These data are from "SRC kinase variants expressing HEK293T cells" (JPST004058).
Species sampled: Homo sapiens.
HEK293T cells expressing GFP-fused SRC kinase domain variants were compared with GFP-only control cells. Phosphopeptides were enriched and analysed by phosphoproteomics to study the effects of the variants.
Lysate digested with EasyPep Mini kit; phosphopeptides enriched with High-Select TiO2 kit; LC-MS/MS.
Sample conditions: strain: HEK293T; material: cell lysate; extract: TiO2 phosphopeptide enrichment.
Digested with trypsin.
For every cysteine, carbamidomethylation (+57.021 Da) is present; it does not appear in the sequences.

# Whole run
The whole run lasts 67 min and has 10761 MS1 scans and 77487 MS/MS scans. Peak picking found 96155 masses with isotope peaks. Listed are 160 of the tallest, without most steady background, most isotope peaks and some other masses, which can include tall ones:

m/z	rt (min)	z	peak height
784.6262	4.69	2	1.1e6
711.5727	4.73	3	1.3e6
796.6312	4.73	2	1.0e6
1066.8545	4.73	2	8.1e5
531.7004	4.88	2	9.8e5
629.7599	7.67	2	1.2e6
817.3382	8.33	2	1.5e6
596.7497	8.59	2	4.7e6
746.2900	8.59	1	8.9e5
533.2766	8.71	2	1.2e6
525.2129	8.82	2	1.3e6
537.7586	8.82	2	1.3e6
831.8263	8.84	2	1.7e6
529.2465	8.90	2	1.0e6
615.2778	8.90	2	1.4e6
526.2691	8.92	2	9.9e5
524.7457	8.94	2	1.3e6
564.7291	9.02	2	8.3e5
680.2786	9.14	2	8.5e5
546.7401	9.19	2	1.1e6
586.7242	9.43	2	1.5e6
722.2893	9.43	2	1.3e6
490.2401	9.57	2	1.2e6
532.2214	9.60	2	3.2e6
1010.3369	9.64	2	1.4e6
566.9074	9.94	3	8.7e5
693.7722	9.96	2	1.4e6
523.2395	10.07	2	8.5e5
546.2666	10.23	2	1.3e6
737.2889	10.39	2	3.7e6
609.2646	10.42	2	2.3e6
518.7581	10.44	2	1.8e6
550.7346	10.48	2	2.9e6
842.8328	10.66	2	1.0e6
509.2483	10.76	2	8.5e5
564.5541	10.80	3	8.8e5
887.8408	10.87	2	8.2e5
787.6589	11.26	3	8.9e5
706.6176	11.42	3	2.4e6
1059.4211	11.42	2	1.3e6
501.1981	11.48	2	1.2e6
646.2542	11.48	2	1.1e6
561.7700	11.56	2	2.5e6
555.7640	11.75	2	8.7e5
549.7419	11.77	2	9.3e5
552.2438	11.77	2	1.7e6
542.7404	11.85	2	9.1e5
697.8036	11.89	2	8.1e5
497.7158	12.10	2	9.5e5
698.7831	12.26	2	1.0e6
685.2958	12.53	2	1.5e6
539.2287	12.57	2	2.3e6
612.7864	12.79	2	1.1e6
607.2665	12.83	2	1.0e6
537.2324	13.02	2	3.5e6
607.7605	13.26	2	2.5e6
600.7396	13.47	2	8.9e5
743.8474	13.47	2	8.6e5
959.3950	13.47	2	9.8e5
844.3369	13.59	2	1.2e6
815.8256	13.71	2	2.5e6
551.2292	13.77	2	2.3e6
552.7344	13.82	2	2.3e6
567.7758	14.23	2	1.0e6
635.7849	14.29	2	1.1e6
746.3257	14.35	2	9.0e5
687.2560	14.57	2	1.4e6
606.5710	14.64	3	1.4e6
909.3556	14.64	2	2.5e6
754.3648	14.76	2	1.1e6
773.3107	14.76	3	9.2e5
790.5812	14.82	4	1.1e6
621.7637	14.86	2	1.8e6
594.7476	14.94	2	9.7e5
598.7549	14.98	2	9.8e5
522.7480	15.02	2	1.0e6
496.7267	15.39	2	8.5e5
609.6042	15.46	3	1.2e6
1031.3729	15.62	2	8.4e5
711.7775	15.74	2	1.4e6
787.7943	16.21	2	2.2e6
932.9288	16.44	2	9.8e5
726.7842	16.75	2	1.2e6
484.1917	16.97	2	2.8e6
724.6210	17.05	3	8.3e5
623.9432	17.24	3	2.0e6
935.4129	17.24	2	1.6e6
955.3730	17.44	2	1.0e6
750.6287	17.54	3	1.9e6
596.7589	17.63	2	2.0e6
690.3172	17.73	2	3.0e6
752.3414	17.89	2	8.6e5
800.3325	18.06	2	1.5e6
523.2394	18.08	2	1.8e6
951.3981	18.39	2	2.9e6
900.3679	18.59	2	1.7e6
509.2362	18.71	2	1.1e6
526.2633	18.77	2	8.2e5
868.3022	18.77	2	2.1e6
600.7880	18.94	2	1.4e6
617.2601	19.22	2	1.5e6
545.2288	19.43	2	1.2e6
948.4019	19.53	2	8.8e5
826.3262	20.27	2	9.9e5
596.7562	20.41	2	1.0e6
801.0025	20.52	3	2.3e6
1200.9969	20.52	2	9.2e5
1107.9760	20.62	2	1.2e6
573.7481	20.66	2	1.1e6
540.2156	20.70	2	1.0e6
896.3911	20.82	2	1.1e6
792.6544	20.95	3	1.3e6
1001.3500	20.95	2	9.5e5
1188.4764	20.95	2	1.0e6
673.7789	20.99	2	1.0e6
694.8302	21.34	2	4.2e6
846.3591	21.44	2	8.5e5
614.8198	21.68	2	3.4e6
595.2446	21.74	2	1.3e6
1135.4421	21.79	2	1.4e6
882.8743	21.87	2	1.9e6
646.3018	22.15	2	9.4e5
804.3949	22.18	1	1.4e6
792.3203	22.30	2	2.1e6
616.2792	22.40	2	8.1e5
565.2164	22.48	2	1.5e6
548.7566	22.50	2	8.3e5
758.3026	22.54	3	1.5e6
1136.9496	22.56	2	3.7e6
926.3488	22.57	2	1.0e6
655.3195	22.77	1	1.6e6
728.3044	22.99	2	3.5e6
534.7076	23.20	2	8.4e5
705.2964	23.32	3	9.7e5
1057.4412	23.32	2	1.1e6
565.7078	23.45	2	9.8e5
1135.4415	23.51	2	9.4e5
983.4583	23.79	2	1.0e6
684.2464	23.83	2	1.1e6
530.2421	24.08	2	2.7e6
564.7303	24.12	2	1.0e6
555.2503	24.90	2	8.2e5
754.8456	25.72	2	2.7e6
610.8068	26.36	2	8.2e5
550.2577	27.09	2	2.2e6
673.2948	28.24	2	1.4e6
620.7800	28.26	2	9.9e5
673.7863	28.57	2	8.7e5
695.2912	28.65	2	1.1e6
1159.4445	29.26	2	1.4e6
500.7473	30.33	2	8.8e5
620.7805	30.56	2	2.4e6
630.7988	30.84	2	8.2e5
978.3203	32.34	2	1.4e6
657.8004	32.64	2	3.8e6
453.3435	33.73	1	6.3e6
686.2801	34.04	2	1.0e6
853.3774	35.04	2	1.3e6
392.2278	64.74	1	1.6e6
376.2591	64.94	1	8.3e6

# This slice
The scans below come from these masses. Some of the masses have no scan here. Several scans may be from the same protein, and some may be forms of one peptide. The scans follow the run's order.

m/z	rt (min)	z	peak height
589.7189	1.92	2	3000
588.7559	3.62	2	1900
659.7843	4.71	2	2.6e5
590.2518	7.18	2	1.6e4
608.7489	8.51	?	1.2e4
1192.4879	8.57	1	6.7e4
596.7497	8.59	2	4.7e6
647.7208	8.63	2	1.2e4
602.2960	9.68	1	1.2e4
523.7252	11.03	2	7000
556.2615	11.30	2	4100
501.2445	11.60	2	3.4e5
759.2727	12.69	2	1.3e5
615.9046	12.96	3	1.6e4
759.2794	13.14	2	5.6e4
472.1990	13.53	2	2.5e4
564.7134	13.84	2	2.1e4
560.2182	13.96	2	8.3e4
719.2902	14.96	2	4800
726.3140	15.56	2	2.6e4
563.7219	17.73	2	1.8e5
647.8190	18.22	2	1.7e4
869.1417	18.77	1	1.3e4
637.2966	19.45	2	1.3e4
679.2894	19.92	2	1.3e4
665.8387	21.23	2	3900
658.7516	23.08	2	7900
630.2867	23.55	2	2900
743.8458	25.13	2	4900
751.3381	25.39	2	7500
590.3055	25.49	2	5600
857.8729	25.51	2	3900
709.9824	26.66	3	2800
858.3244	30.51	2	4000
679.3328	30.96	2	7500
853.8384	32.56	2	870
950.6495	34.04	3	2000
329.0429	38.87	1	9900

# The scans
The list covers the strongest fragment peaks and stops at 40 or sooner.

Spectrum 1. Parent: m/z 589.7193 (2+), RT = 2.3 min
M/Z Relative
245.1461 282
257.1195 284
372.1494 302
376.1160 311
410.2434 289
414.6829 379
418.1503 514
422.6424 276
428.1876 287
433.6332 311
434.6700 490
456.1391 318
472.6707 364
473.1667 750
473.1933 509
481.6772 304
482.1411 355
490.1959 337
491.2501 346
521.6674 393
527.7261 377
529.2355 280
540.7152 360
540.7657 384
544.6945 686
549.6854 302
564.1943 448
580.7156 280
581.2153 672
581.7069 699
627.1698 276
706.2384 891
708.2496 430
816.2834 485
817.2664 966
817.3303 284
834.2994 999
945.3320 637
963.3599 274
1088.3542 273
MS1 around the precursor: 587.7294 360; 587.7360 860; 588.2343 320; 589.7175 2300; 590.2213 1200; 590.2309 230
Candidate peptides:
  TDQQCQY[Phospho]R (high)
From: Myb-related protein B (MYBL2, P10244)
Annotation: {"834.2994": "y5", "817.2664": "y5-NH3", "706.2384": "y4", "473.1667": "y6-NH3^2", "581.2153": "p-NH3^2", "945.3320": "y6-NH3", "418.1503": "y2", "473.1933": "b4", "481.6772": "y6^2", "372.1494": "internal DQQ", "580.7156": "p-H2O^2"}

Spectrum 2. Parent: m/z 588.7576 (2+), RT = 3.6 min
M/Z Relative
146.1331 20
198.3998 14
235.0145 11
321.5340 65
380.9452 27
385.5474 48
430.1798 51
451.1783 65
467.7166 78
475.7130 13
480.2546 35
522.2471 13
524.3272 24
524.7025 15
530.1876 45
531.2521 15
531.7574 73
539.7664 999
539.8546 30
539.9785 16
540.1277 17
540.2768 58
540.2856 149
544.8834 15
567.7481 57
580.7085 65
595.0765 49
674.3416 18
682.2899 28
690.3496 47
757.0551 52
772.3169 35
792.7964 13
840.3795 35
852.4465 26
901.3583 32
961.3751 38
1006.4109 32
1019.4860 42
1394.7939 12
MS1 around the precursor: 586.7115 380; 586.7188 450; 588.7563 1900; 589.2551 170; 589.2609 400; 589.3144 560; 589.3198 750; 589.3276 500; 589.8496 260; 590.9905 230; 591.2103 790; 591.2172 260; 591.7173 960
Candidate peptides: no confident match

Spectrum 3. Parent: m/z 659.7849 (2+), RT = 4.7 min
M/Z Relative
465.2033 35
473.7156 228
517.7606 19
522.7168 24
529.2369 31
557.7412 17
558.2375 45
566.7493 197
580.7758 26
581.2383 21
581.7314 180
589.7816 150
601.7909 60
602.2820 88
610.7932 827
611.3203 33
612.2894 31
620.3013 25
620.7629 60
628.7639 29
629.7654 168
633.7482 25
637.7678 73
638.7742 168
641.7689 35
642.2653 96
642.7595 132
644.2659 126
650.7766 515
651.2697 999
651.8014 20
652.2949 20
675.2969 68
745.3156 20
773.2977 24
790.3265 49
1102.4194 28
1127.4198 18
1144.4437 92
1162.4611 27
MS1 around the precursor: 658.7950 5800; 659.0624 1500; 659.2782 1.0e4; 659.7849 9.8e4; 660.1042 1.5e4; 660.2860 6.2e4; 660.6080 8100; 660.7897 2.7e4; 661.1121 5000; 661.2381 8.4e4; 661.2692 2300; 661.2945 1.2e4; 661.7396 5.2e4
Candidate peptides:
  GEADRDTY[Phospho]RR (fairly high)
From: Small ribosomal subunit protein eS10 (RPS10, P46783)
Annotation: {"651.2697": "p-NH3^2", "610.7932": "p-H3PO4^2", "650.7766": "p-H2O^2", "473.7156": "y6^2", "566.7493": "y8^2", "644.2659": "b6", "1144.4437": "b9", "675.2969": "y4", "790.3265": "y5", "558.2375": "y8-NH3^2", "465.2033": "y6-NH3^2", "529.2369": "b5", "522.7168": "y7-NH3^2", "773.2977": "y5-NH3", "745.3156": "b7", "1127.4198": "b9-NH3", "557.7412": "y8-H2O^2"}

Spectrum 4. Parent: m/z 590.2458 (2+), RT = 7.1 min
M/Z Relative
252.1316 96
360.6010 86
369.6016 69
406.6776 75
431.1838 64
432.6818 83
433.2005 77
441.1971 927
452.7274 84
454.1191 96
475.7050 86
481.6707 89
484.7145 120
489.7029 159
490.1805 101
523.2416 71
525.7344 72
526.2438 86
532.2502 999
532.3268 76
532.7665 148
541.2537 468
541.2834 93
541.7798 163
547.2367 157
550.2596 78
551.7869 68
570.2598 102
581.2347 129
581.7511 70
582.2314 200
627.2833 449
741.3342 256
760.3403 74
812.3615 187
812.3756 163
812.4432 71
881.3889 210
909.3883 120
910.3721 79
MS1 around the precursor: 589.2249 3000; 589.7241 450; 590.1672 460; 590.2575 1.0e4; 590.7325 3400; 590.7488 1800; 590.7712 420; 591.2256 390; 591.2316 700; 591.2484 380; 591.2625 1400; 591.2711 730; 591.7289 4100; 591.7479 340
Candidate peptides:
  LSS[Phospho]ANGHEER (high)
From: RNA-binding protein 39 (RBM39, Q14498)
Annotation: {"441.1971": "y8-H3PO4^2", "541.2537": "p-H3PO4^2", "627.2833": "y5", "741.3342": "y6", "881.3889": "y8-H3PO4", "812.3615": "y7", "581.2347": "p-H2O^2", "484.7145": "y9-H3PO4^2", "570.2598": "y4", "490.1805": "y8^2", "481.6707": "y8-NH3^2", "433.2005": "y3"}

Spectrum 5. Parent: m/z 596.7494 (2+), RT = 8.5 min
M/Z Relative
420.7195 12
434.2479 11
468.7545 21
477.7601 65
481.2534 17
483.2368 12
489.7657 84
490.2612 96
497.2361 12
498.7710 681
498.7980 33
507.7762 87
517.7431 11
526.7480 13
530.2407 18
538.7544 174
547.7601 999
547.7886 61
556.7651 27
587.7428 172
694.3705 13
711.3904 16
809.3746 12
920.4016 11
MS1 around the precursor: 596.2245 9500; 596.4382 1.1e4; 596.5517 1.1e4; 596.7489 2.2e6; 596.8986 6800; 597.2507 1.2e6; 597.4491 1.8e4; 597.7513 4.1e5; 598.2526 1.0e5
Candidate peptides:
  ERS[Phospho]LS[Phospho]RER (fairly high)
From: Serine/arginine-rich splicing factor 3 (SRSF3, P84103)
Annotation: {"547.7601": "p-H3PO4^2", "587.7428": "p-H2O^2", "483.2368": "y7-H3PO4^2", "809.3746": "y6-H3PO4", "920.4016": "b7-H3PO4"}

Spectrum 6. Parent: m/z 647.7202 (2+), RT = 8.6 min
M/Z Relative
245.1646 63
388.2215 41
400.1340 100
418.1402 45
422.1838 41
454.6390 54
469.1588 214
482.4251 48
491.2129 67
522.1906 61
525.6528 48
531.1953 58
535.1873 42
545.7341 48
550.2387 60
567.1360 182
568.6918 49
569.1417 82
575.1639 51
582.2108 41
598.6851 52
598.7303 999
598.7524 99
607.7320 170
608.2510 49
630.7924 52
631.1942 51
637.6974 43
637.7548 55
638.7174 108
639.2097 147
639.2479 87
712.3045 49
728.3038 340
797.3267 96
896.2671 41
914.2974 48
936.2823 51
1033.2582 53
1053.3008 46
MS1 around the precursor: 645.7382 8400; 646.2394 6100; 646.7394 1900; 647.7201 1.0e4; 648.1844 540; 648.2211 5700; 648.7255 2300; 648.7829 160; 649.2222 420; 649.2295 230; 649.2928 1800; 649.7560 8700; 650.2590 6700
Candidate peptides:
  Y[Phospho]RS[Phospho]PY[Phospho]SGPK (fairly high)
  Y[Phospho]RS[Phospho]PYS[Phospho]GPK (very low)
From: RNA-binding protein 39 (RBM39, Q14498)
Annotation (top candidate): {"598.7303": "p-H3PO4^2", "728.3038": "y6", "469.1588": "b3-H3PO4", "567.1360": "b3", "639.2097": "p-NH3^2", "638.7174": "p-H2O^2", "400.1340": "b2", "797.3267": "y7-H3PO4", "1033.2582": "b7-H2O", "388.2215": "y4", "896.2671": "b6-H3PO4"}

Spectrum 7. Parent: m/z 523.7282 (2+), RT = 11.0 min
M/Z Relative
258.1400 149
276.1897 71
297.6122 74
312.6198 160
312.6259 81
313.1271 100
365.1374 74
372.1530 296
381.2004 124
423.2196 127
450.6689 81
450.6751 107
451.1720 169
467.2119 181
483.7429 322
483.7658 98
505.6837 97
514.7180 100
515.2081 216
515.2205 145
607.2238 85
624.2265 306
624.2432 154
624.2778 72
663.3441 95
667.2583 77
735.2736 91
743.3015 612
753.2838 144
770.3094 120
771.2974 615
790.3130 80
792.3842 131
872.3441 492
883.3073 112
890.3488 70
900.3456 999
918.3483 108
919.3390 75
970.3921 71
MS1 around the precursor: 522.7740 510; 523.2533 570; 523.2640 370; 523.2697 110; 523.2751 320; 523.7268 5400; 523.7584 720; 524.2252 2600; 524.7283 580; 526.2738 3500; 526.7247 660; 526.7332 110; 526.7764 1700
Candidate peptides:
  RHSY[Phospho]FEK (high)
From: Protein Red (IK, Q13123)
Annotation: {"900.3456": "b6", "771.2974": "b5", "743.3015": "a5", "872.3441": "y6-H2O", "624.2265": "b4", "515.2081": "p-NH3^2", "312.6198": "b4^2", "258.1400": "y2-H2O", "753.2838": "y5", "423.2196": "y3", "381.2004": "b3", "883.3073": "b6-NH3", "450.6751": "b6^2", "514.7180": "p-H2O^2", "735.2736": "y5-H2O", "890.3488": "y6"}

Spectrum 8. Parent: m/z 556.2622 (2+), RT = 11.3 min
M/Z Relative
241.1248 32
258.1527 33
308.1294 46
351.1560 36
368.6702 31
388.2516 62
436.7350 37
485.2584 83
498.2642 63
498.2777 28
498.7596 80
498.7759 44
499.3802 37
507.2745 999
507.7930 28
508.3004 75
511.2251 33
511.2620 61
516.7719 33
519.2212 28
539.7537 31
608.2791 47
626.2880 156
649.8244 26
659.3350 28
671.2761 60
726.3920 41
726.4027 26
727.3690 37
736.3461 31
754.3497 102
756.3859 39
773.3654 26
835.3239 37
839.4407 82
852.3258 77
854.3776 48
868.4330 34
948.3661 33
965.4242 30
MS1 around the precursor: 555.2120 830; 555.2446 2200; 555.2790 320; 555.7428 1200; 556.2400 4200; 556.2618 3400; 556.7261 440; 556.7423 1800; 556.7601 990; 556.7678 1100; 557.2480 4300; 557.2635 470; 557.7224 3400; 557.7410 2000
Candidate peptides:
  TRPSS[Phospho]DQLK (low)
  TRPS[Phospho]SDQLK (very low)
From: Spartin (SPART, Q8N0X7)
Annotation (top candidate): {"507.2745": "p-H3PO4^2", "626.2880": "b6-H3PO4", "754.3497": "b7-H3PO4", "852.3258": "b7", "388.2516": "y3", "511.2620": "b5-H3PO4", "854.3776": "y7", "756.3859": "y7-H3PO4", "258.1527": "b2", "948.3661": "b8-NH3", "241.1248": "b2-NH3", "965.4242": "b8", "659.3350": "y6-H3PO4"}

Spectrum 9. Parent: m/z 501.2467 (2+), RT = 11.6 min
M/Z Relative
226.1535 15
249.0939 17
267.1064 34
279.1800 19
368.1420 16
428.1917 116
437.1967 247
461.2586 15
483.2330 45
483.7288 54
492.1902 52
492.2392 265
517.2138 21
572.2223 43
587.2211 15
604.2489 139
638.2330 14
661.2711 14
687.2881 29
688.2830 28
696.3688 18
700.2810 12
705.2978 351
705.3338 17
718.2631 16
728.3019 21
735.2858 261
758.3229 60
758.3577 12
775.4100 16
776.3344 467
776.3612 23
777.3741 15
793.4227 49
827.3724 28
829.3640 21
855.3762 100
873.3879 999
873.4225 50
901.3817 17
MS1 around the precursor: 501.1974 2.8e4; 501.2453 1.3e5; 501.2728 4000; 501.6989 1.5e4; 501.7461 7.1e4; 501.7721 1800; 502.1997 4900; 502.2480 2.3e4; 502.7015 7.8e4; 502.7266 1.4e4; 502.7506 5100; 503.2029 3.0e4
Candidate peptides:
  KPATSY[Phospho]VR (high)
From: Large ribosomal subunit protein eL28 (RPL28, P46779)
Annotation: {"873.3879": "y7", "776.3344": "y6", "705.2978": "y5", "492.2392": "p-H2O^2", "437.1967": "y7^2", "604.2489": "y4", "428.1917": "y7-H2O^2", "855.3762": "y7-H2O", "758.3229": "y6-H2O", "687.2881": "y5-H2O", "827.3724": "b7", "728.3019": "b6", "517.2138": "y3", "279.1800": "b3-H2O", "226.1535": "b2", "587.2211": "y4-NH3"}

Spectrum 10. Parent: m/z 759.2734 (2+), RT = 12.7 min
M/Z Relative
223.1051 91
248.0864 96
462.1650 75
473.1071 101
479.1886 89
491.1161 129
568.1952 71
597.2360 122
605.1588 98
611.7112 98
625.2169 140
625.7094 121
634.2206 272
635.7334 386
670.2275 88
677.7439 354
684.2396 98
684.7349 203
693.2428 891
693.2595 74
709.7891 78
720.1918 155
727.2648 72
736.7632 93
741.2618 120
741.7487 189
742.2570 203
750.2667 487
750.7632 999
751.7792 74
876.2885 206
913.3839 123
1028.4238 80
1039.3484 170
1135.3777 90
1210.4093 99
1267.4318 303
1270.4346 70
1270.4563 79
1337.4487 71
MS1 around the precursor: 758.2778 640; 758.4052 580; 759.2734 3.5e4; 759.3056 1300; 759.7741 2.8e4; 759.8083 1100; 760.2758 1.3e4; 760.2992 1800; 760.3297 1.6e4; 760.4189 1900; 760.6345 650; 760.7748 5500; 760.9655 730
Candidate peptides:
  YSGGNYRDNY[Phospho]DN (high)
From: RNA-binding protein 3 (RBM3, P98179)
Annotation: {"750.7632": "p-NH3^2", "693.2428": "b11^2", "750.2667": "p-H2O^2", "635.7334": "b10^2", "677.7439": "y11^2", "1267.4318": "y10", "634.2206": "y10^2", "876.2885": "y6", "684.7349": "b11-NH3^2", "1039.3484": "y7", "720.1918": "y5", "625.2169": "b6-NH3", "491.1161": "y3", "913.3839": "b8", "625.7094": "y10-NH3^2", "473.1071": "y3-H2O", "1210.4093": "y9", "605.1588": "y4", "684.2396": "b11-H2O^2", "248.0864": "y2", "223.1051": "a2", "1135.3777": "y8-H2O", "479.1886": "b5", "1270.4563": "b10", "462.1650": "b5-NH3", "1337.4487": "y11-NH3", "568.1952": "y8-H2O^2"}

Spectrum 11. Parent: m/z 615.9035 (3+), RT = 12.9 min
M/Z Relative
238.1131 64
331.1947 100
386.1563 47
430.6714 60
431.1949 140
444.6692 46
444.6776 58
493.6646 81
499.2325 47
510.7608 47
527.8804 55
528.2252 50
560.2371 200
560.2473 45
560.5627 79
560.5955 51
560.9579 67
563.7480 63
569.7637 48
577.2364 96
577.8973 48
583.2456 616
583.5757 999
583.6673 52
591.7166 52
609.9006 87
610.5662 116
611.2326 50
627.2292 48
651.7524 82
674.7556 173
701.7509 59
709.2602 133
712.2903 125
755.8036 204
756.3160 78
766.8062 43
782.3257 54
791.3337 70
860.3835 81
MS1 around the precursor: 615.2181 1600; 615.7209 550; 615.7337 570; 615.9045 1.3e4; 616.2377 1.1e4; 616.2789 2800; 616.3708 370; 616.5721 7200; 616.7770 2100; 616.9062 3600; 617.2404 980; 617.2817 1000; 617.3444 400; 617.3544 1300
Candidate peptides:
  S[Phospho]PASCHEHPMADDPSK (high)
From: Oxysterol-binding protein-related protein 10 (OSBPL10, Q9BXB5)
Annotation: {"583.5757": "p-H3PO4^3 M+1", "583.2456": "p-H3PO4^3", "755.8036": "y13^2", "560.2371": "y15^3", "709.2602": "b13-H3PO4^2", "712.2903": "y12^2", "331.1947": "y3", "609.9006": "p-H2O^3", "651.7524": "b12-H3PO4^2", "493.6646": "b8^2", "860.3835": "y8", "791.3337": "y14^2", "563.7480": "y10^2", "444.6776": "b8-H3PO4^2", "782.3257": "y14-H2O^2", "499.2325": "y9^2"}

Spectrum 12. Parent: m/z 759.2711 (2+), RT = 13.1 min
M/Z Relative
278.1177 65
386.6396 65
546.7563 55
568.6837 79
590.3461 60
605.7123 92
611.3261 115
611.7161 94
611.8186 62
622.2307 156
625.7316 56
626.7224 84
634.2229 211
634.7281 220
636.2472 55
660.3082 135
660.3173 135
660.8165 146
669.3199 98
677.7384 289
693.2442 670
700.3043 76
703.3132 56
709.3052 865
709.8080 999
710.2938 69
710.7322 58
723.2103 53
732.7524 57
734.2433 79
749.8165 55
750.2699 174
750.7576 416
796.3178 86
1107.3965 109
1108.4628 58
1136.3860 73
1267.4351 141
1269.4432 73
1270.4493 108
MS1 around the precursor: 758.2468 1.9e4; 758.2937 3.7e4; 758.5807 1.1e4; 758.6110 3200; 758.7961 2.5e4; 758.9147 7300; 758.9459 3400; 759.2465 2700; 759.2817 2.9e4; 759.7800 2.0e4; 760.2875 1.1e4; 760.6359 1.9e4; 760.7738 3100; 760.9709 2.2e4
The same precursor as scan 10 and at about the same time. A modification may sit on another residue here, which would move the fragments between the two sites. The peaks in common include scan 10's b10, b11^2, y10, y10^2 and y11^2.
Candidate peptides:
  YSGGNY[Phospho]RDNYDN (high)
From: RNA-binding protein 3 (RBM3, P98179)
Annotation: {"693.2442": "b11^2", "750.7576": "p-NH3^2", "677.7384": "y11^2", "634.7281": "y10^2 M+1", "634.2229": "y10^2", "750.2699": "p-H2O^2", "1267.4351": "y10", "1107.3965": "b9", "1270.4493": "b10", "605.7123": "y9^2", "796.3178": "y6", "626.7224": "b10-H2O^2", "568.6837": "y8-NH3^2"}

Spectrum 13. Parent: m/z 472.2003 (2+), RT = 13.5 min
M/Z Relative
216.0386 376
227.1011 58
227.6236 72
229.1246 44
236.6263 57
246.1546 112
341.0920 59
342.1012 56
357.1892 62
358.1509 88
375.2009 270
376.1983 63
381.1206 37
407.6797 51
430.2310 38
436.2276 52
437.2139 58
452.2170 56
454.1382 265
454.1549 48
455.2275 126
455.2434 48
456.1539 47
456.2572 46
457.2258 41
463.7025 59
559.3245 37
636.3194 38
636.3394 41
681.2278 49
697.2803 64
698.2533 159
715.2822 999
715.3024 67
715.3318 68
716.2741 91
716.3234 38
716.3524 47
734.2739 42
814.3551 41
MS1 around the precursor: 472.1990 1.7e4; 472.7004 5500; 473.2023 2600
Candidate peptides:
  EVY[Phospho]PEAR (high)
From: Histone deacetylase complex subunit SAP18 (SAP18, O00422)
Annotation: {"715.2822": "y5", "375.2009": "y3", "454.1382": "b3-H2O", "698.2533": "b5", "455.2275": "y4-NH3", "246.1546": "y2", "358.1509": "y5^2", "227.6236": "y4-H2O^2", "697.2803": "y5-H2O", "357.1892": "y3-H2O", "341.0920": "internal Y[Phospho]P", "236.6263": "y4^2", "407.6797": "y6^2", "814.3551": "y6"}

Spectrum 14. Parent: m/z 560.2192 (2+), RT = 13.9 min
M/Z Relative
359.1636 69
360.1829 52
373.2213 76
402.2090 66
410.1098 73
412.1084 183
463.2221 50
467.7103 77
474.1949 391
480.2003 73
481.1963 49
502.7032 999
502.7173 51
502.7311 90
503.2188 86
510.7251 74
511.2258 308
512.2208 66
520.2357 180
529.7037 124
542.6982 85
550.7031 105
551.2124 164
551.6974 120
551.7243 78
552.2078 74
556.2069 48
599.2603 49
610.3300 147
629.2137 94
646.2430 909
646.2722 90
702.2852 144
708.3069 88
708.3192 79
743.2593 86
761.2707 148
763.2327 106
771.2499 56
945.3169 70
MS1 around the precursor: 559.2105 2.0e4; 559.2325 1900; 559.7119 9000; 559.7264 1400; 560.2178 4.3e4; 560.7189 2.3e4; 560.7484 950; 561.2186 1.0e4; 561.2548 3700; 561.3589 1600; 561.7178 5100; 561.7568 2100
Candidate peptides:
  DSRDPMY[Phospho]R (high)
From: Nuclear receptor coactivator 5 (NCOA5, Q9HCD5)
Annotation: {"502.7032": "y7^2", "646.2430": "y4", "474.1949": "b4", "511.2258": "p-H3PO4^2", "551.2124": "p-H2O^2", "761.2707": "y5", "702.2852": "b6", "551.6974": "p-NH3^2", "629.2137": "y4-NH3", "743.2593": "y5-H2O", "945.3169": "b7", "359.1636": "b3"}

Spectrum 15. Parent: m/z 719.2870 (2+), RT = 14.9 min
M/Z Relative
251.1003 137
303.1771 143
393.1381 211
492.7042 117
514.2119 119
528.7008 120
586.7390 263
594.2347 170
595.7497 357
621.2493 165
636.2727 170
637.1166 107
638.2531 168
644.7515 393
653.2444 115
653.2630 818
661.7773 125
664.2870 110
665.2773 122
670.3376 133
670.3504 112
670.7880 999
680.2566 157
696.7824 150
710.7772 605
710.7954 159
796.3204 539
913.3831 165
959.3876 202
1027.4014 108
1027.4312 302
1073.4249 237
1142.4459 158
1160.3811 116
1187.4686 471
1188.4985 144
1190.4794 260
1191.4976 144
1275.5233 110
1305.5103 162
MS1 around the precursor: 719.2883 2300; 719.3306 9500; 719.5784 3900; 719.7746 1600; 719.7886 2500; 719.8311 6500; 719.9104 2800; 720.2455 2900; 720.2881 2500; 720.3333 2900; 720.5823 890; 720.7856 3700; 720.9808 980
Compared with scan 12, the neutral mass is about 79.97 Da lighter. Shared peaks include scan 12's y6. Moved by the same mass, divided by the ion's charge: that scan's b9 to 1027.4312, b10 to 1190.4794, b11^2 to 653.2630, y10 to 1187.4686, y10^2 to 594.2347.
Candidate peptides:
  YSGGNYRDNYDN (high)
From: RNA-binding protein 3 (RBM3, P98179)
Annotation: {"653.2630": "b11^2", "710.7772": "p-NH3^2", "796.3204": "y6", "1187.4686": "y10", "644.7515": "b11-NH3^2", "595.7497": "b10^2", "1027.4312": "b9", "586.7390": "b10-H2O^2", "1190.4794": "b10", "1073.4249": "y8", "393.1381": "y3-H2O", "959.3876": "y7", "594.2347": "y10^2", "913.3831": "b8", "1305.5103": "b11", "251.1003": "b2", "528.7008": "y8-NH3^2", "514.2119": "b9^2"}

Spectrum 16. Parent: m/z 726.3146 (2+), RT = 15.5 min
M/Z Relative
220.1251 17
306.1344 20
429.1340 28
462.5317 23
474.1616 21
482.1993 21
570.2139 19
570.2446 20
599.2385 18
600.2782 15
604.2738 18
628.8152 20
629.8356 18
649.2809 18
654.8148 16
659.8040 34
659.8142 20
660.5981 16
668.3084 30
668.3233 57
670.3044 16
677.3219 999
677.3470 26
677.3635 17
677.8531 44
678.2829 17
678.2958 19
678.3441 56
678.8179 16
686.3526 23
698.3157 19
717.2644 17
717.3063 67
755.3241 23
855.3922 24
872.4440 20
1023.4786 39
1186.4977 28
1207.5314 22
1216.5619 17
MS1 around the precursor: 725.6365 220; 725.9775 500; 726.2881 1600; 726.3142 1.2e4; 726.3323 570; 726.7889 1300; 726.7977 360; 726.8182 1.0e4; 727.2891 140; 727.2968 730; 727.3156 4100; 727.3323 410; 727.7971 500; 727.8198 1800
Candidate peptides:
  HQSESQGVGLS[Phospho]DK (high)
From: Breast cancer type 1 susceptibility protein (BRCA1, P38398)
Annotation: {"677.3219": "p-H3PO4^2", "717.3063": "p-H2O^2", "1023.4786": "b10", "429.1340": "y3", "1186.4977": "y11", "755.3241": "y7", "1207.5314": "b12-H3PO4", "482.1993": "b4", "872.4440": "y9-H3PO4", "698.3157": "y6", "649.2809": "y12-NH3^2", "604.2738": "b12-H3PO4^2", "599.2385": "y5", "1216.5619": "y12-H3PO4"}

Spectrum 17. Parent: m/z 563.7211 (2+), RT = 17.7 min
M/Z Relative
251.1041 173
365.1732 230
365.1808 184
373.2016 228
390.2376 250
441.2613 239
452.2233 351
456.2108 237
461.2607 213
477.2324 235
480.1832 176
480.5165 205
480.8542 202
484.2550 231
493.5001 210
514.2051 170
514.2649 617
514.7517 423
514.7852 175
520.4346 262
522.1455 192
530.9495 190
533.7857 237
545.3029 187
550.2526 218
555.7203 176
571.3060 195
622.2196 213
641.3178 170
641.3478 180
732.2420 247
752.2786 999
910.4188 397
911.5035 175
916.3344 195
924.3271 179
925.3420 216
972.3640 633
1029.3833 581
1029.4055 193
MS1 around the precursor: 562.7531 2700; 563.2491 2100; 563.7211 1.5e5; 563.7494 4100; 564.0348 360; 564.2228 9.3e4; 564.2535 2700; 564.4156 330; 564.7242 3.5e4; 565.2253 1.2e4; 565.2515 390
Candidate peptides:
  PGGYGY[Phospho]GYGR (fairly high)
From: RNA-binding protein 3 (RBM3, P98179)
Annotation: {"752.2786": "y6", "972.3640": "y8", "1029.3833": "y9", "452.2233": "y4", "732.2420": "b7"}

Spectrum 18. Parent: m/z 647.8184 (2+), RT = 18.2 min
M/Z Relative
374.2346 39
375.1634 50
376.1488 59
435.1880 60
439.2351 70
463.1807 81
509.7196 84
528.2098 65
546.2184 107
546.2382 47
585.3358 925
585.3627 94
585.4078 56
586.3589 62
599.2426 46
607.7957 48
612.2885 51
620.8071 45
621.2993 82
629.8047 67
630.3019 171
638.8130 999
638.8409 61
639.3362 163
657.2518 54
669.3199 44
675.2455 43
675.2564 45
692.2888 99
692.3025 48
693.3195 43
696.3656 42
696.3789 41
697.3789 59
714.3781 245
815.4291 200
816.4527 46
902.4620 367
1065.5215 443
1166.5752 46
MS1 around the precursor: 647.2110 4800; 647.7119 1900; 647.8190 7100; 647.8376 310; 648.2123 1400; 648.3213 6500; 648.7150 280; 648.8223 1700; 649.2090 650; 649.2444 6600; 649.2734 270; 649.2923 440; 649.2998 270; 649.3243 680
Candidate peptides:
  QTYSTEPNNLK (high)
From: Large ribosomal subunit protein eL28 (RPL28, P46779)
Annotation: {"638.8130": "p-H2O^2", "585.3358": "y5", "1065.5215": "y9", "902.4620": "y8", "714.3781": "y6", "815.4291": "y7", "692.2888": "b6-H2O", "463.1807": "b4-NH3", "376.1488": "b3-NH3", "375.1634": "b3-H2O", "1166.5752": "y10", "696.3656": "y6-H2O", "374.2346": "y3"}

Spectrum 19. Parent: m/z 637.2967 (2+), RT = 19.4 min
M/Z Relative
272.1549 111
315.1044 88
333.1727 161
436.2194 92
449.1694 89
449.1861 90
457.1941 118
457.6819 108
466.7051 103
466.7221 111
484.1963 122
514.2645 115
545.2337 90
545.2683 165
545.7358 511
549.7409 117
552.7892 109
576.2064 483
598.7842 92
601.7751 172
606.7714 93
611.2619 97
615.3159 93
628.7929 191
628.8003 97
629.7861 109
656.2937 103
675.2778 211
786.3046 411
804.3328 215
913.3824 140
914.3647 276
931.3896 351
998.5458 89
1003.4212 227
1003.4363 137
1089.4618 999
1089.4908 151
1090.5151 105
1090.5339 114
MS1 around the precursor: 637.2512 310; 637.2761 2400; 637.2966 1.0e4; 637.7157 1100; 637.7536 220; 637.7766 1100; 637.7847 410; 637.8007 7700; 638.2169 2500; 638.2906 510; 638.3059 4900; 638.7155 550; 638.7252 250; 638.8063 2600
Candidate peptides:
  AISAQQVY[Phospho]GEK (high)
From: Enhancer of polycomb homolog 1 (EPC1, Q9H2F5)
Annotation: {"1089.4618": "y9", "576.2064": "y4", "786.3046": "y6-NH3", "931.3896": "y7", "914.3647": "y7-NH3", "675.2778": "y5", "601.7751": "y10^2", "333.1727": "y3", "913.3824": "y7-H2O", "457.1941": "y7-H2O^2", "457.6819": "y7-NH3^2", "545.2337": "y9^2"}

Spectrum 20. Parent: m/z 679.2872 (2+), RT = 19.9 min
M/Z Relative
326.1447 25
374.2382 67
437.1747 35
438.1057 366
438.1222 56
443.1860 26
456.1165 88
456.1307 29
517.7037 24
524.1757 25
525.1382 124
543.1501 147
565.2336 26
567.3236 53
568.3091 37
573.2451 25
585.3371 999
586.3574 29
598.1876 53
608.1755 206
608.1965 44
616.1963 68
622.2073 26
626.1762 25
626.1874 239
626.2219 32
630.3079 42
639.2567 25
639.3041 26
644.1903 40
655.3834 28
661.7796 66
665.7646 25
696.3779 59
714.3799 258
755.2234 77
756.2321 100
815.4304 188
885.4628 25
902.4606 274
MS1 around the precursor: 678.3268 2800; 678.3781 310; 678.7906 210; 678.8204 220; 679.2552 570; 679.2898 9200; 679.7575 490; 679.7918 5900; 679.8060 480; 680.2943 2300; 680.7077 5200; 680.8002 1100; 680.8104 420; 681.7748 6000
Relative to scan 18, this peptide measures about 62.94 Da heavier. Shared peaks include that scan's y3, y5, y6, y7 and y8.
Candidate peptides:
  [Gln->pyro-Glu]-QTY[Phospho]STEPNNLK (high)
From: Large ribosomal subunit protein eL28 (RPL28, P46779)
Annotation: {"585.3371": "y5", "438.1057": "b3-H2O", "902.4606": "y8", "714.3799": "y6", "626.1874": "b5-H2O", "815.4304": "y7", "543.1501": "b4", "525.1382": "b4-H2O", "456.1165": "b3", "755.2234": "b6-H2O", "374.2382": "y3", "696.3779": "y6-H2O", "630.3079": "p-H3PO4^2", "644.1903": "b5", "568.3091": "y5-NH3", "326.1447": "internal PNN", "573.2451": "y9^2"}

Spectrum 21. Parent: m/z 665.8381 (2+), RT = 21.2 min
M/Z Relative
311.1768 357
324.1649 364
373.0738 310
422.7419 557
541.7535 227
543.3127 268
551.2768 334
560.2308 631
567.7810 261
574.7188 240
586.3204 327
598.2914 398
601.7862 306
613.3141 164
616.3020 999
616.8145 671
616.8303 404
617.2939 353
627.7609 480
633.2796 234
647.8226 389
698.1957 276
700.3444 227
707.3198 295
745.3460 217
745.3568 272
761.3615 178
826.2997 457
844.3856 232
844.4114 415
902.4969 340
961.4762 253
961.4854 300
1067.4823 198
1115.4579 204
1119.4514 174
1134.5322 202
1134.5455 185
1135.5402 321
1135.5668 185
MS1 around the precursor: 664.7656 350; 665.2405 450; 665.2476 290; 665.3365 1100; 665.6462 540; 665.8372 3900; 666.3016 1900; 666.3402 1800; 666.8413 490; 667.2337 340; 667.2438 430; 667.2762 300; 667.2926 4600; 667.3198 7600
Candidate peptides:
  VPSSTVEY[Phospho]LKK (fairly high)
From: Mth938 domain-containing protein (AAMDC, Q9H7C9)
Annotation: {"616.3020": "y10^2", "567.7810": "y9^2", "700.3444": "b7", "1134.5455": "y9", "613.3141": "y4-H2O"}

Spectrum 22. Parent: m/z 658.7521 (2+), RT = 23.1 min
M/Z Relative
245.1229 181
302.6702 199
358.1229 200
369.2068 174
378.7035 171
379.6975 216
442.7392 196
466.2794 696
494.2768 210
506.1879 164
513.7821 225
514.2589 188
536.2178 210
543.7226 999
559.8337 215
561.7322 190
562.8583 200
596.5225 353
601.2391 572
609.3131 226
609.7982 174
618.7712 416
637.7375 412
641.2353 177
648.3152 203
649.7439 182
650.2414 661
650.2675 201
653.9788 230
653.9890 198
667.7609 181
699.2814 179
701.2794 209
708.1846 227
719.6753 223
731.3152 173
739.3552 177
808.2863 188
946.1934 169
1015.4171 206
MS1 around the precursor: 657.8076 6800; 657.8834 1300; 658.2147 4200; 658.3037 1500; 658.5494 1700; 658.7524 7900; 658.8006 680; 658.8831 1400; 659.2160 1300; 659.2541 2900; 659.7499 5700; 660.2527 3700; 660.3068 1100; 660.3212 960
Candidate peptides:
  DDSY[Phospho]FDRYR (fairly high)
From: Nuclear receptor coactivator 5 (NCOA5, Q9HCD5)
Annotation: {"543.7226": "y7^2", "650.2414": "p-NH3^2", "601.2391": "y8^2", "708.1846": "b5", "609.3131": "y4", "494.2768": "y3", "649.7439": "p-H2O^2", "739.3552": "y5-NH3"}

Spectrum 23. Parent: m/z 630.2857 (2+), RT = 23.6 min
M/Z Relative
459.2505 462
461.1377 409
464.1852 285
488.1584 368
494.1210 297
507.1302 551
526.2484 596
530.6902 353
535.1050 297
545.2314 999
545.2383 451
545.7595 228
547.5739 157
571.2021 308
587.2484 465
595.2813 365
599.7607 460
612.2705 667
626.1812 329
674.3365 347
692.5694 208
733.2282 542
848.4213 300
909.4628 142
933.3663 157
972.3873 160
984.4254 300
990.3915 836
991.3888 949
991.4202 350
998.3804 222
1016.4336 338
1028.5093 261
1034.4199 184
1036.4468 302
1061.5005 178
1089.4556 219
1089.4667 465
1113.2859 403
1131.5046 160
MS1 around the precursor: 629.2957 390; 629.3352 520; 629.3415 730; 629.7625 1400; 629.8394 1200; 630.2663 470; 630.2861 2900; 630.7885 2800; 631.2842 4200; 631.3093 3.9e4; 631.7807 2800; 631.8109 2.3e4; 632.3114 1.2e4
Candidate peptides:
  AVVGY[Phospho]EDGTIR (fairly high)
  AVVGYEDGT[Phospho]IR (very low)
From: Angio-associated migratory cell protein (AAMP, Q13685)
Annotation (top candidate): {"545.2314": "y9^2", "991.3888": "y8 M+1", "990.3915": "y8", "1089.4667": "y9", "972.3873": "b9", "933.3663": "y7"}

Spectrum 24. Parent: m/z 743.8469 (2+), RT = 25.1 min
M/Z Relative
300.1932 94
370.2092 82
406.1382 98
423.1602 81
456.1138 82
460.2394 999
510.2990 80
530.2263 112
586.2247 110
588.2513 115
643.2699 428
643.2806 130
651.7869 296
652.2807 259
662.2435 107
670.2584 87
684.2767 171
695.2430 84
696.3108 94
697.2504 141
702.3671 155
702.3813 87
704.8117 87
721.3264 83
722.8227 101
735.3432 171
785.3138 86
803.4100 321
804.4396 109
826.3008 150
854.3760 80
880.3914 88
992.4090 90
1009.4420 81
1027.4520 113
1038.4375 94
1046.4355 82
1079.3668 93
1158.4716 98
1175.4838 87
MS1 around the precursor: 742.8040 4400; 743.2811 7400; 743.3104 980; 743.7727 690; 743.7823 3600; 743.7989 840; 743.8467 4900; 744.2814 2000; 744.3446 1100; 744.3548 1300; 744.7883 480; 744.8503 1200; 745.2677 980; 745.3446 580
Candidate peptides:
  ALQQY[Phospho]TLEPSEK (medium)
From: Coatomer subunit gamma-1 (COPG1, Q9Y678), if the peptide is right
Annotation: {"460.2394": "y4", "643.2699": "y10-NH3^2", "803.4100": "y7", "651.7869": "y10^2", "684.2767": "b5", "735.3432": "p-NH3^2", "702.3671": "y6", "1027.4520": "b8", "586.2247": "internal QY[Phospho]TL", "880.3914": "b7-H2O", "785.3138": "b6", "1046.4355": "y8", "370.2092": "internal LQQ", "1009.4420": "b8-H2O"}

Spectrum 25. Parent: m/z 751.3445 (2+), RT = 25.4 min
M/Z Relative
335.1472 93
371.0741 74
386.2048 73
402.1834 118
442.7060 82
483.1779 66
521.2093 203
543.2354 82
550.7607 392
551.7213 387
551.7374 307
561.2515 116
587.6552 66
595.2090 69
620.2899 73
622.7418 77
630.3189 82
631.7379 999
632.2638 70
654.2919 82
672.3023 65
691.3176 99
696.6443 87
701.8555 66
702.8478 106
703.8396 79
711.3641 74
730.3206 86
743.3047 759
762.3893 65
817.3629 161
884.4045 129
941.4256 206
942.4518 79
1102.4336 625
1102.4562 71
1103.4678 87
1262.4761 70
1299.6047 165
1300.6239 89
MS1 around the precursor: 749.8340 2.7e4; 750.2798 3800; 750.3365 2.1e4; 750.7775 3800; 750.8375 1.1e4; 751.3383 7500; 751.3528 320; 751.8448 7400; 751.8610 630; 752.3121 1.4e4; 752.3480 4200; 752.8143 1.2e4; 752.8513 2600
Candidate peptides:
  SASSVEGPGGALY[Phospho]AR (fairly high)
From: Scavenger receptor class F member 2 (SCARF2, Q96GP6)
Annotation: {"941.4256": "y9", "884.4045": "y8", "561.2515": "b6", "442.7060": "y8^2", "543.2354": "b6-H2O", "672.3023": "y13^2"}

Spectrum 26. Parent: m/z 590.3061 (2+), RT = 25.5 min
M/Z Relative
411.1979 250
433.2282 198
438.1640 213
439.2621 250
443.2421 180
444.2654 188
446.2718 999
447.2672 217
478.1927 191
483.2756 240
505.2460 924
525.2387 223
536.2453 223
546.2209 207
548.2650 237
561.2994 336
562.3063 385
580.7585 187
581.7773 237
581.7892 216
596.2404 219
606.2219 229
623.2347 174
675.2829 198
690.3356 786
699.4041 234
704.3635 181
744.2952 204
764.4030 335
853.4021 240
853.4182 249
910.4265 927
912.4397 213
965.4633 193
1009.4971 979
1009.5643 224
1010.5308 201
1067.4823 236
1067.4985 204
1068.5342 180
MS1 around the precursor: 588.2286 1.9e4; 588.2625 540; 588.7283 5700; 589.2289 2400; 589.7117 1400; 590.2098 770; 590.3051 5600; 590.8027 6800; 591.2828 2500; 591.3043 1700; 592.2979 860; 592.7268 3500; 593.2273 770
Relative to scan 23, the neutral mass is about 79.96 Da lighter. Shifted by that mass, divided by the ion's charge: scan 23's y7 to 853.4021, y8 to 910.4265, y9 to 1009.4971, y9^2 to 505.2460.
Candidate peptides:
  AVVGYEDGTIR (high)
From: Angio-associated migratory cell protein (AAMP, Q13685)
Annotation: {"446.2718": "y4", "1009.4971": "y9", "910.4265": "y8", "505.2460": "y9^2", "690.3356": "y6", "561.2994": "y5", "853.4021": "y7", "581.7892": "p-NH3^2"}

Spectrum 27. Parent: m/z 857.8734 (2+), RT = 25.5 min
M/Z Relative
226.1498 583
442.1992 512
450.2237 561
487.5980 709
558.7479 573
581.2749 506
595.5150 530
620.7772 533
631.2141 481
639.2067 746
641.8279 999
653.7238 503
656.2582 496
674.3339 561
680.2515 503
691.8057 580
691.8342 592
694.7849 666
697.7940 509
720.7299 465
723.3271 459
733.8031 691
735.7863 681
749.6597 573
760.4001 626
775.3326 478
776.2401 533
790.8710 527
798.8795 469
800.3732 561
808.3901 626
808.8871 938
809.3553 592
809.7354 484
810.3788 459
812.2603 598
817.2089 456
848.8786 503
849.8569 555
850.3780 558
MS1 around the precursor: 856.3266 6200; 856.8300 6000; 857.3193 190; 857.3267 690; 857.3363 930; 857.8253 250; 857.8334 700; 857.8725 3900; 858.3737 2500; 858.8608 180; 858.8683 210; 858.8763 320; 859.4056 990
Candidate peptides: unidentified

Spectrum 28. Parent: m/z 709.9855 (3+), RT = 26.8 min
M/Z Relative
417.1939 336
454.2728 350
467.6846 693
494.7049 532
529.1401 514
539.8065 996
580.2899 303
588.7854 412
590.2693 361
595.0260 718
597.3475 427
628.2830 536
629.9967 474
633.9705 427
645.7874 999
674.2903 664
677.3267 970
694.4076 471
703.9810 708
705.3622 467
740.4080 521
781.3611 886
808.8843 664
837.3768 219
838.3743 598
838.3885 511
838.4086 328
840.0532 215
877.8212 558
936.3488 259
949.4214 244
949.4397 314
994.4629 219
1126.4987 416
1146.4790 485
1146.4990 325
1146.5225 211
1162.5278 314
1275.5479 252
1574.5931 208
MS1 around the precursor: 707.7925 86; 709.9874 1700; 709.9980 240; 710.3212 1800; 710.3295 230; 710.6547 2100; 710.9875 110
Candidate peptides:
  QGSNPHESDPLQGSAALS[Phospho]PR (fairly high)
From: Homeobox protein DLX-6 (DLX6, P56179)
Annotation: {"645.7874": "b12^2", "539.8065": "y11-H3PO4^2", "677.3267": "p-H3PO4^3", "781.3611": "y7", "703.9810": "p-H2O^3", "467.6846": "b9-H2O^2", "674.2903": "b13^2", "740.4080": "y8-H3PO4", "838.3885": "y8", "705.3622": "y14-H3PO4^2", "588.7854": "y11^2", "454.2728": "y4-H3PO4", "1162.5278": "b11", "580.2899": "y11-NH3^2", "949.4214": "y9-NH3"}

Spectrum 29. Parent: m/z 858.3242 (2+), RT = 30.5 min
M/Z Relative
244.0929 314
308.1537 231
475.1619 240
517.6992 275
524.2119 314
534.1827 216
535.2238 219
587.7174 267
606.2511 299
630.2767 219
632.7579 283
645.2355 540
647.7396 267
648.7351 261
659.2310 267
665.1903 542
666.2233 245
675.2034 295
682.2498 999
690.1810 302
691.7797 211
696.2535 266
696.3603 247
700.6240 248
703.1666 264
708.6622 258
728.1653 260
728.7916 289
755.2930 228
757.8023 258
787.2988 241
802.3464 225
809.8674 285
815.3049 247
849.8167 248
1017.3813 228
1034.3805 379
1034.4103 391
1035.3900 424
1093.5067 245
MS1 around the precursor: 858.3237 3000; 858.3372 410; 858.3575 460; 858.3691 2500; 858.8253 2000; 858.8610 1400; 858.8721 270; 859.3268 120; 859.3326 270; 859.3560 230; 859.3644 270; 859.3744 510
Candidate peptides:
  SGYQDMPEY[Phospho]ENFR (low)
From: Protein transport protein Sec23A (SEC23A, Q15436), if the peptide is right
Annotation: {"682.2498": "b6", "1034.4103": "y7", "517.6992": "y7^2", "696.2535": "y10-NH3^2", "849.8167": "p-NH3^2", "1017.3813": "y7-NH3", "534.1827": "b5-NH3"}

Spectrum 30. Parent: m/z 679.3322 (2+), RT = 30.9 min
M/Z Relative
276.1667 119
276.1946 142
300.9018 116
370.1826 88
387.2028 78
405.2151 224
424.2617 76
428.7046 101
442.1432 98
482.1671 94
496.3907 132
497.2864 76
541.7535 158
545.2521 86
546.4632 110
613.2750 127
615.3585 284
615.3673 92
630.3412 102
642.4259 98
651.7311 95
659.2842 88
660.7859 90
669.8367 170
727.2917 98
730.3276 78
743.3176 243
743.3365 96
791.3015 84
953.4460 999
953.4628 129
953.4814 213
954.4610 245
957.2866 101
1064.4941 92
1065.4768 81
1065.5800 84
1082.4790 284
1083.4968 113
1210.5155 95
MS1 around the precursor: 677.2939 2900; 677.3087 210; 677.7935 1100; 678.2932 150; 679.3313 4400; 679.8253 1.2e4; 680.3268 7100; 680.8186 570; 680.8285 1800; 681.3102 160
Candidate peptides:
  FKEPLPEY[Phospho]VR (fairly high)
From: RNA-binding protein NOB1 (NOB1, Q9ULX3)
Annotation: {"953.4460": "y7", "615.3585": "b5", "1082.4790": "y8", "743.3176": "y5", "405.2151": "b3", "541.7535": "y8^2", "276.1667": "b2", "630.3412": "p-H3PO4^2", "428.7046": "y6^2", "1064.4941": "y8-H2O", "1065.4768": "y8-NH3", "387.2028": "b3-H2O"}

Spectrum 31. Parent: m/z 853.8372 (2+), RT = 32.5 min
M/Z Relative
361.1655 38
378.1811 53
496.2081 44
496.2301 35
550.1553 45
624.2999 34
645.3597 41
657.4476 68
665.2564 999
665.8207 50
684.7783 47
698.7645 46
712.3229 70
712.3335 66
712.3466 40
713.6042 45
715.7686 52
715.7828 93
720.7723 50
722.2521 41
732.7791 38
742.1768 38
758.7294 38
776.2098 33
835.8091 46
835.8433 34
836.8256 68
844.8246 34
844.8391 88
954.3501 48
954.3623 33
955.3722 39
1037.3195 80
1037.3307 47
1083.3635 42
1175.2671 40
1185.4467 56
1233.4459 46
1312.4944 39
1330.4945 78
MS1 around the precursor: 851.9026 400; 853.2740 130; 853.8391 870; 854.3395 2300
Candidate peptides:
  EFTPYDY[Phospho]SQSDFK (medium)
  EFTPYDYS[Phospho]QSDFK (very low)
  EFTPY[Phospho]DYSQSDFK (very low)
From: Exosome complex component 10 (EXOSC10, Q01780)
Annotation (top candidate): {"665.2564": "y10^2", "715.7828": "y11^2", "1083.3635": "b8", "955.3722": "y7 M+1", "624.2999": "y5", "844.8246": "p-H2O^2", "954.3623": "y7"}

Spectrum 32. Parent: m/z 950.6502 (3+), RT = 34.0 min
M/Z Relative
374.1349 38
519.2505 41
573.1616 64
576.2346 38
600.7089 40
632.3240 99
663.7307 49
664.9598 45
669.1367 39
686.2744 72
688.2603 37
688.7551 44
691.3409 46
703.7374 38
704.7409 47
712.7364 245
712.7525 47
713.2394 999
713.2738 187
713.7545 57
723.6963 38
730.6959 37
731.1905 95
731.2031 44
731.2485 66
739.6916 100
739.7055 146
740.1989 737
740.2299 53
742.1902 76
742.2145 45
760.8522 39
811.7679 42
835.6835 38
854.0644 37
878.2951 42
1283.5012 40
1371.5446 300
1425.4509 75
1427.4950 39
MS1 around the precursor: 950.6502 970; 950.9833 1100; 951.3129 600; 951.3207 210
Candidate peptides: not identified

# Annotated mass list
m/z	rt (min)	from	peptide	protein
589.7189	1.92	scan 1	TDQQCQY[Phospho]R	MYBL2
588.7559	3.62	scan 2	no label	-
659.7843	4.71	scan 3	GEADRDTY[Phospho]RR	RPS10
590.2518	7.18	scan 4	LSS[Phospho]ANGHEER	RBM39
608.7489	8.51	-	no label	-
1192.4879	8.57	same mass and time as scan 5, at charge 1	ERS[Phospho]LS[Phospho]RER	SRSF3
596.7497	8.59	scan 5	ERS[Phospho]LS[Phospho]RER	SRSF3
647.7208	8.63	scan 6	Y[Phospho]RS[Phospho]PY[Phospho]SGPK (site uncertain)	RBM39
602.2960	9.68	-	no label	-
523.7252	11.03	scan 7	RHSY[Phospho]FEK	IK
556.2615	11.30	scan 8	TRPSS[Phospho]DQLK (site uncertain)	SPART
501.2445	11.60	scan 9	KPATSY[Phospho]VR	RPL28
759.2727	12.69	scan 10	YSGGNYRDNY[Phospho]DN	RBM3
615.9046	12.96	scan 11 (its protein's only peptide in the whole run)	S[Phospho]PASCHEHPMADDPSK	OSBPL10 (rests on one peptide)
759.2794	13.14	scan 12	YSGGNY[Phospho]RDNYDN	RBM3
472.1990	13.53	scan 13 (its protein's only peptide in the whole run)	EVY[Phospho]PEAR	SAP18 (rests on one peptide)
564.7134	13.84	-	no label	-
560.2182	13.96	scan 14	DSRDPMY[Phospho]R	NCOA5
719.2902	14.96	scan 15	YSGGNYRDNYDN	RBM3
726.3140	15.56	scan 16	HQSESQGVGLS[Phospho]DK	BRCA1
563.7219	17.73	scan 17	PGGYGY[Phospho]GYGR	RBM3
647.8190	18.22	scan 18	QTYSTEPNNLK	RPL28
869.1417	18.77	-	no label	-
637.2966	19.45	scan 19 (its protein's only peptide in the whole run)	AISAQQVY[Phospho]GEK	EPC1 (rests on one peptide)
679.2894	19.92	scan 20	[Gln->pyro-Glu]-QTY[Phospho]STEPNNLK	RPL28
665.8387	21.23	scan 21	VPSSTVEY[Phospho]LKK	AAMDC
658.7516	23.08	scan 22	DDSY[Phospho]FDRYR	NCOA5
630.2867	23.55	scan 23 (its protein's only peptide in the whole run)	AVVGY[Phospho]EDGTIR (site uncertain)	AAMP (rests on one peptide)
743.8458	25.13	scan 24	ALQQY[Phospho]TLEPSEK (uncertain)	COPG1, if the peptide is right
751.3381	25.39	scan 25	SASSVEGPGGALY[Phospho]AR	SCARF2
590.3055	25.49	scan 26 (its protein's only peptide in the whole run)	AVVGYEDGTIR	AAMP (rests on one peptide)
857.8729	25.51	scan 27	no label	-
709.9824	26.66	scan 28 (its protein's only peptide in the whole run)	QGSNPHESDPLQGSAALS[Phospho]PR	DLX6 (rests on one peptide)
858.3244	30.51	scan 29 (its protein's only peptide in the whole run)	SGYQDMPEY[Phospho]ENFR (uncertain)	SEC23A, if the peptide is right (rests on one peptide)
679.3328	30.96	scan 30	FKEPLPEY[Phospho]VR	NOB1
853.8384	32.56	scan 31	EFTPYDY[Phospho]SQSDFK (site uncertain)	EXOSC10
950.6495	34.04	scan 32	no label	-
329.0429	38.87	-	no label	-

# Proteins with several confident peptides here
- Scans 4 and 6: 2 peptides of RNA-binding protein 39 (RBM39, Q14498). These scans cover residues 22-31 and 95-103 of its 530 residues.
- Scans 9, 18 and 20: 2 peptides of Large ribosomal subunit protein eL28 (RPL28, P46779). These scans cover residues 23-33 and 72-79 of its 137 residues.
- Scans 10, 12, 15 and 17: 2 peptides of RNA-binding protein 3 (RBM3, P98179). These scans cover residues 122-131 and 146-157 of its 157 residues.
- Scans 14 and 22: 2 peptides of Nuclear receptor coactivator 5 (NCOA5, Q9HCD5). These scans cover residues 115-122 and 141-149 of its 579 residues.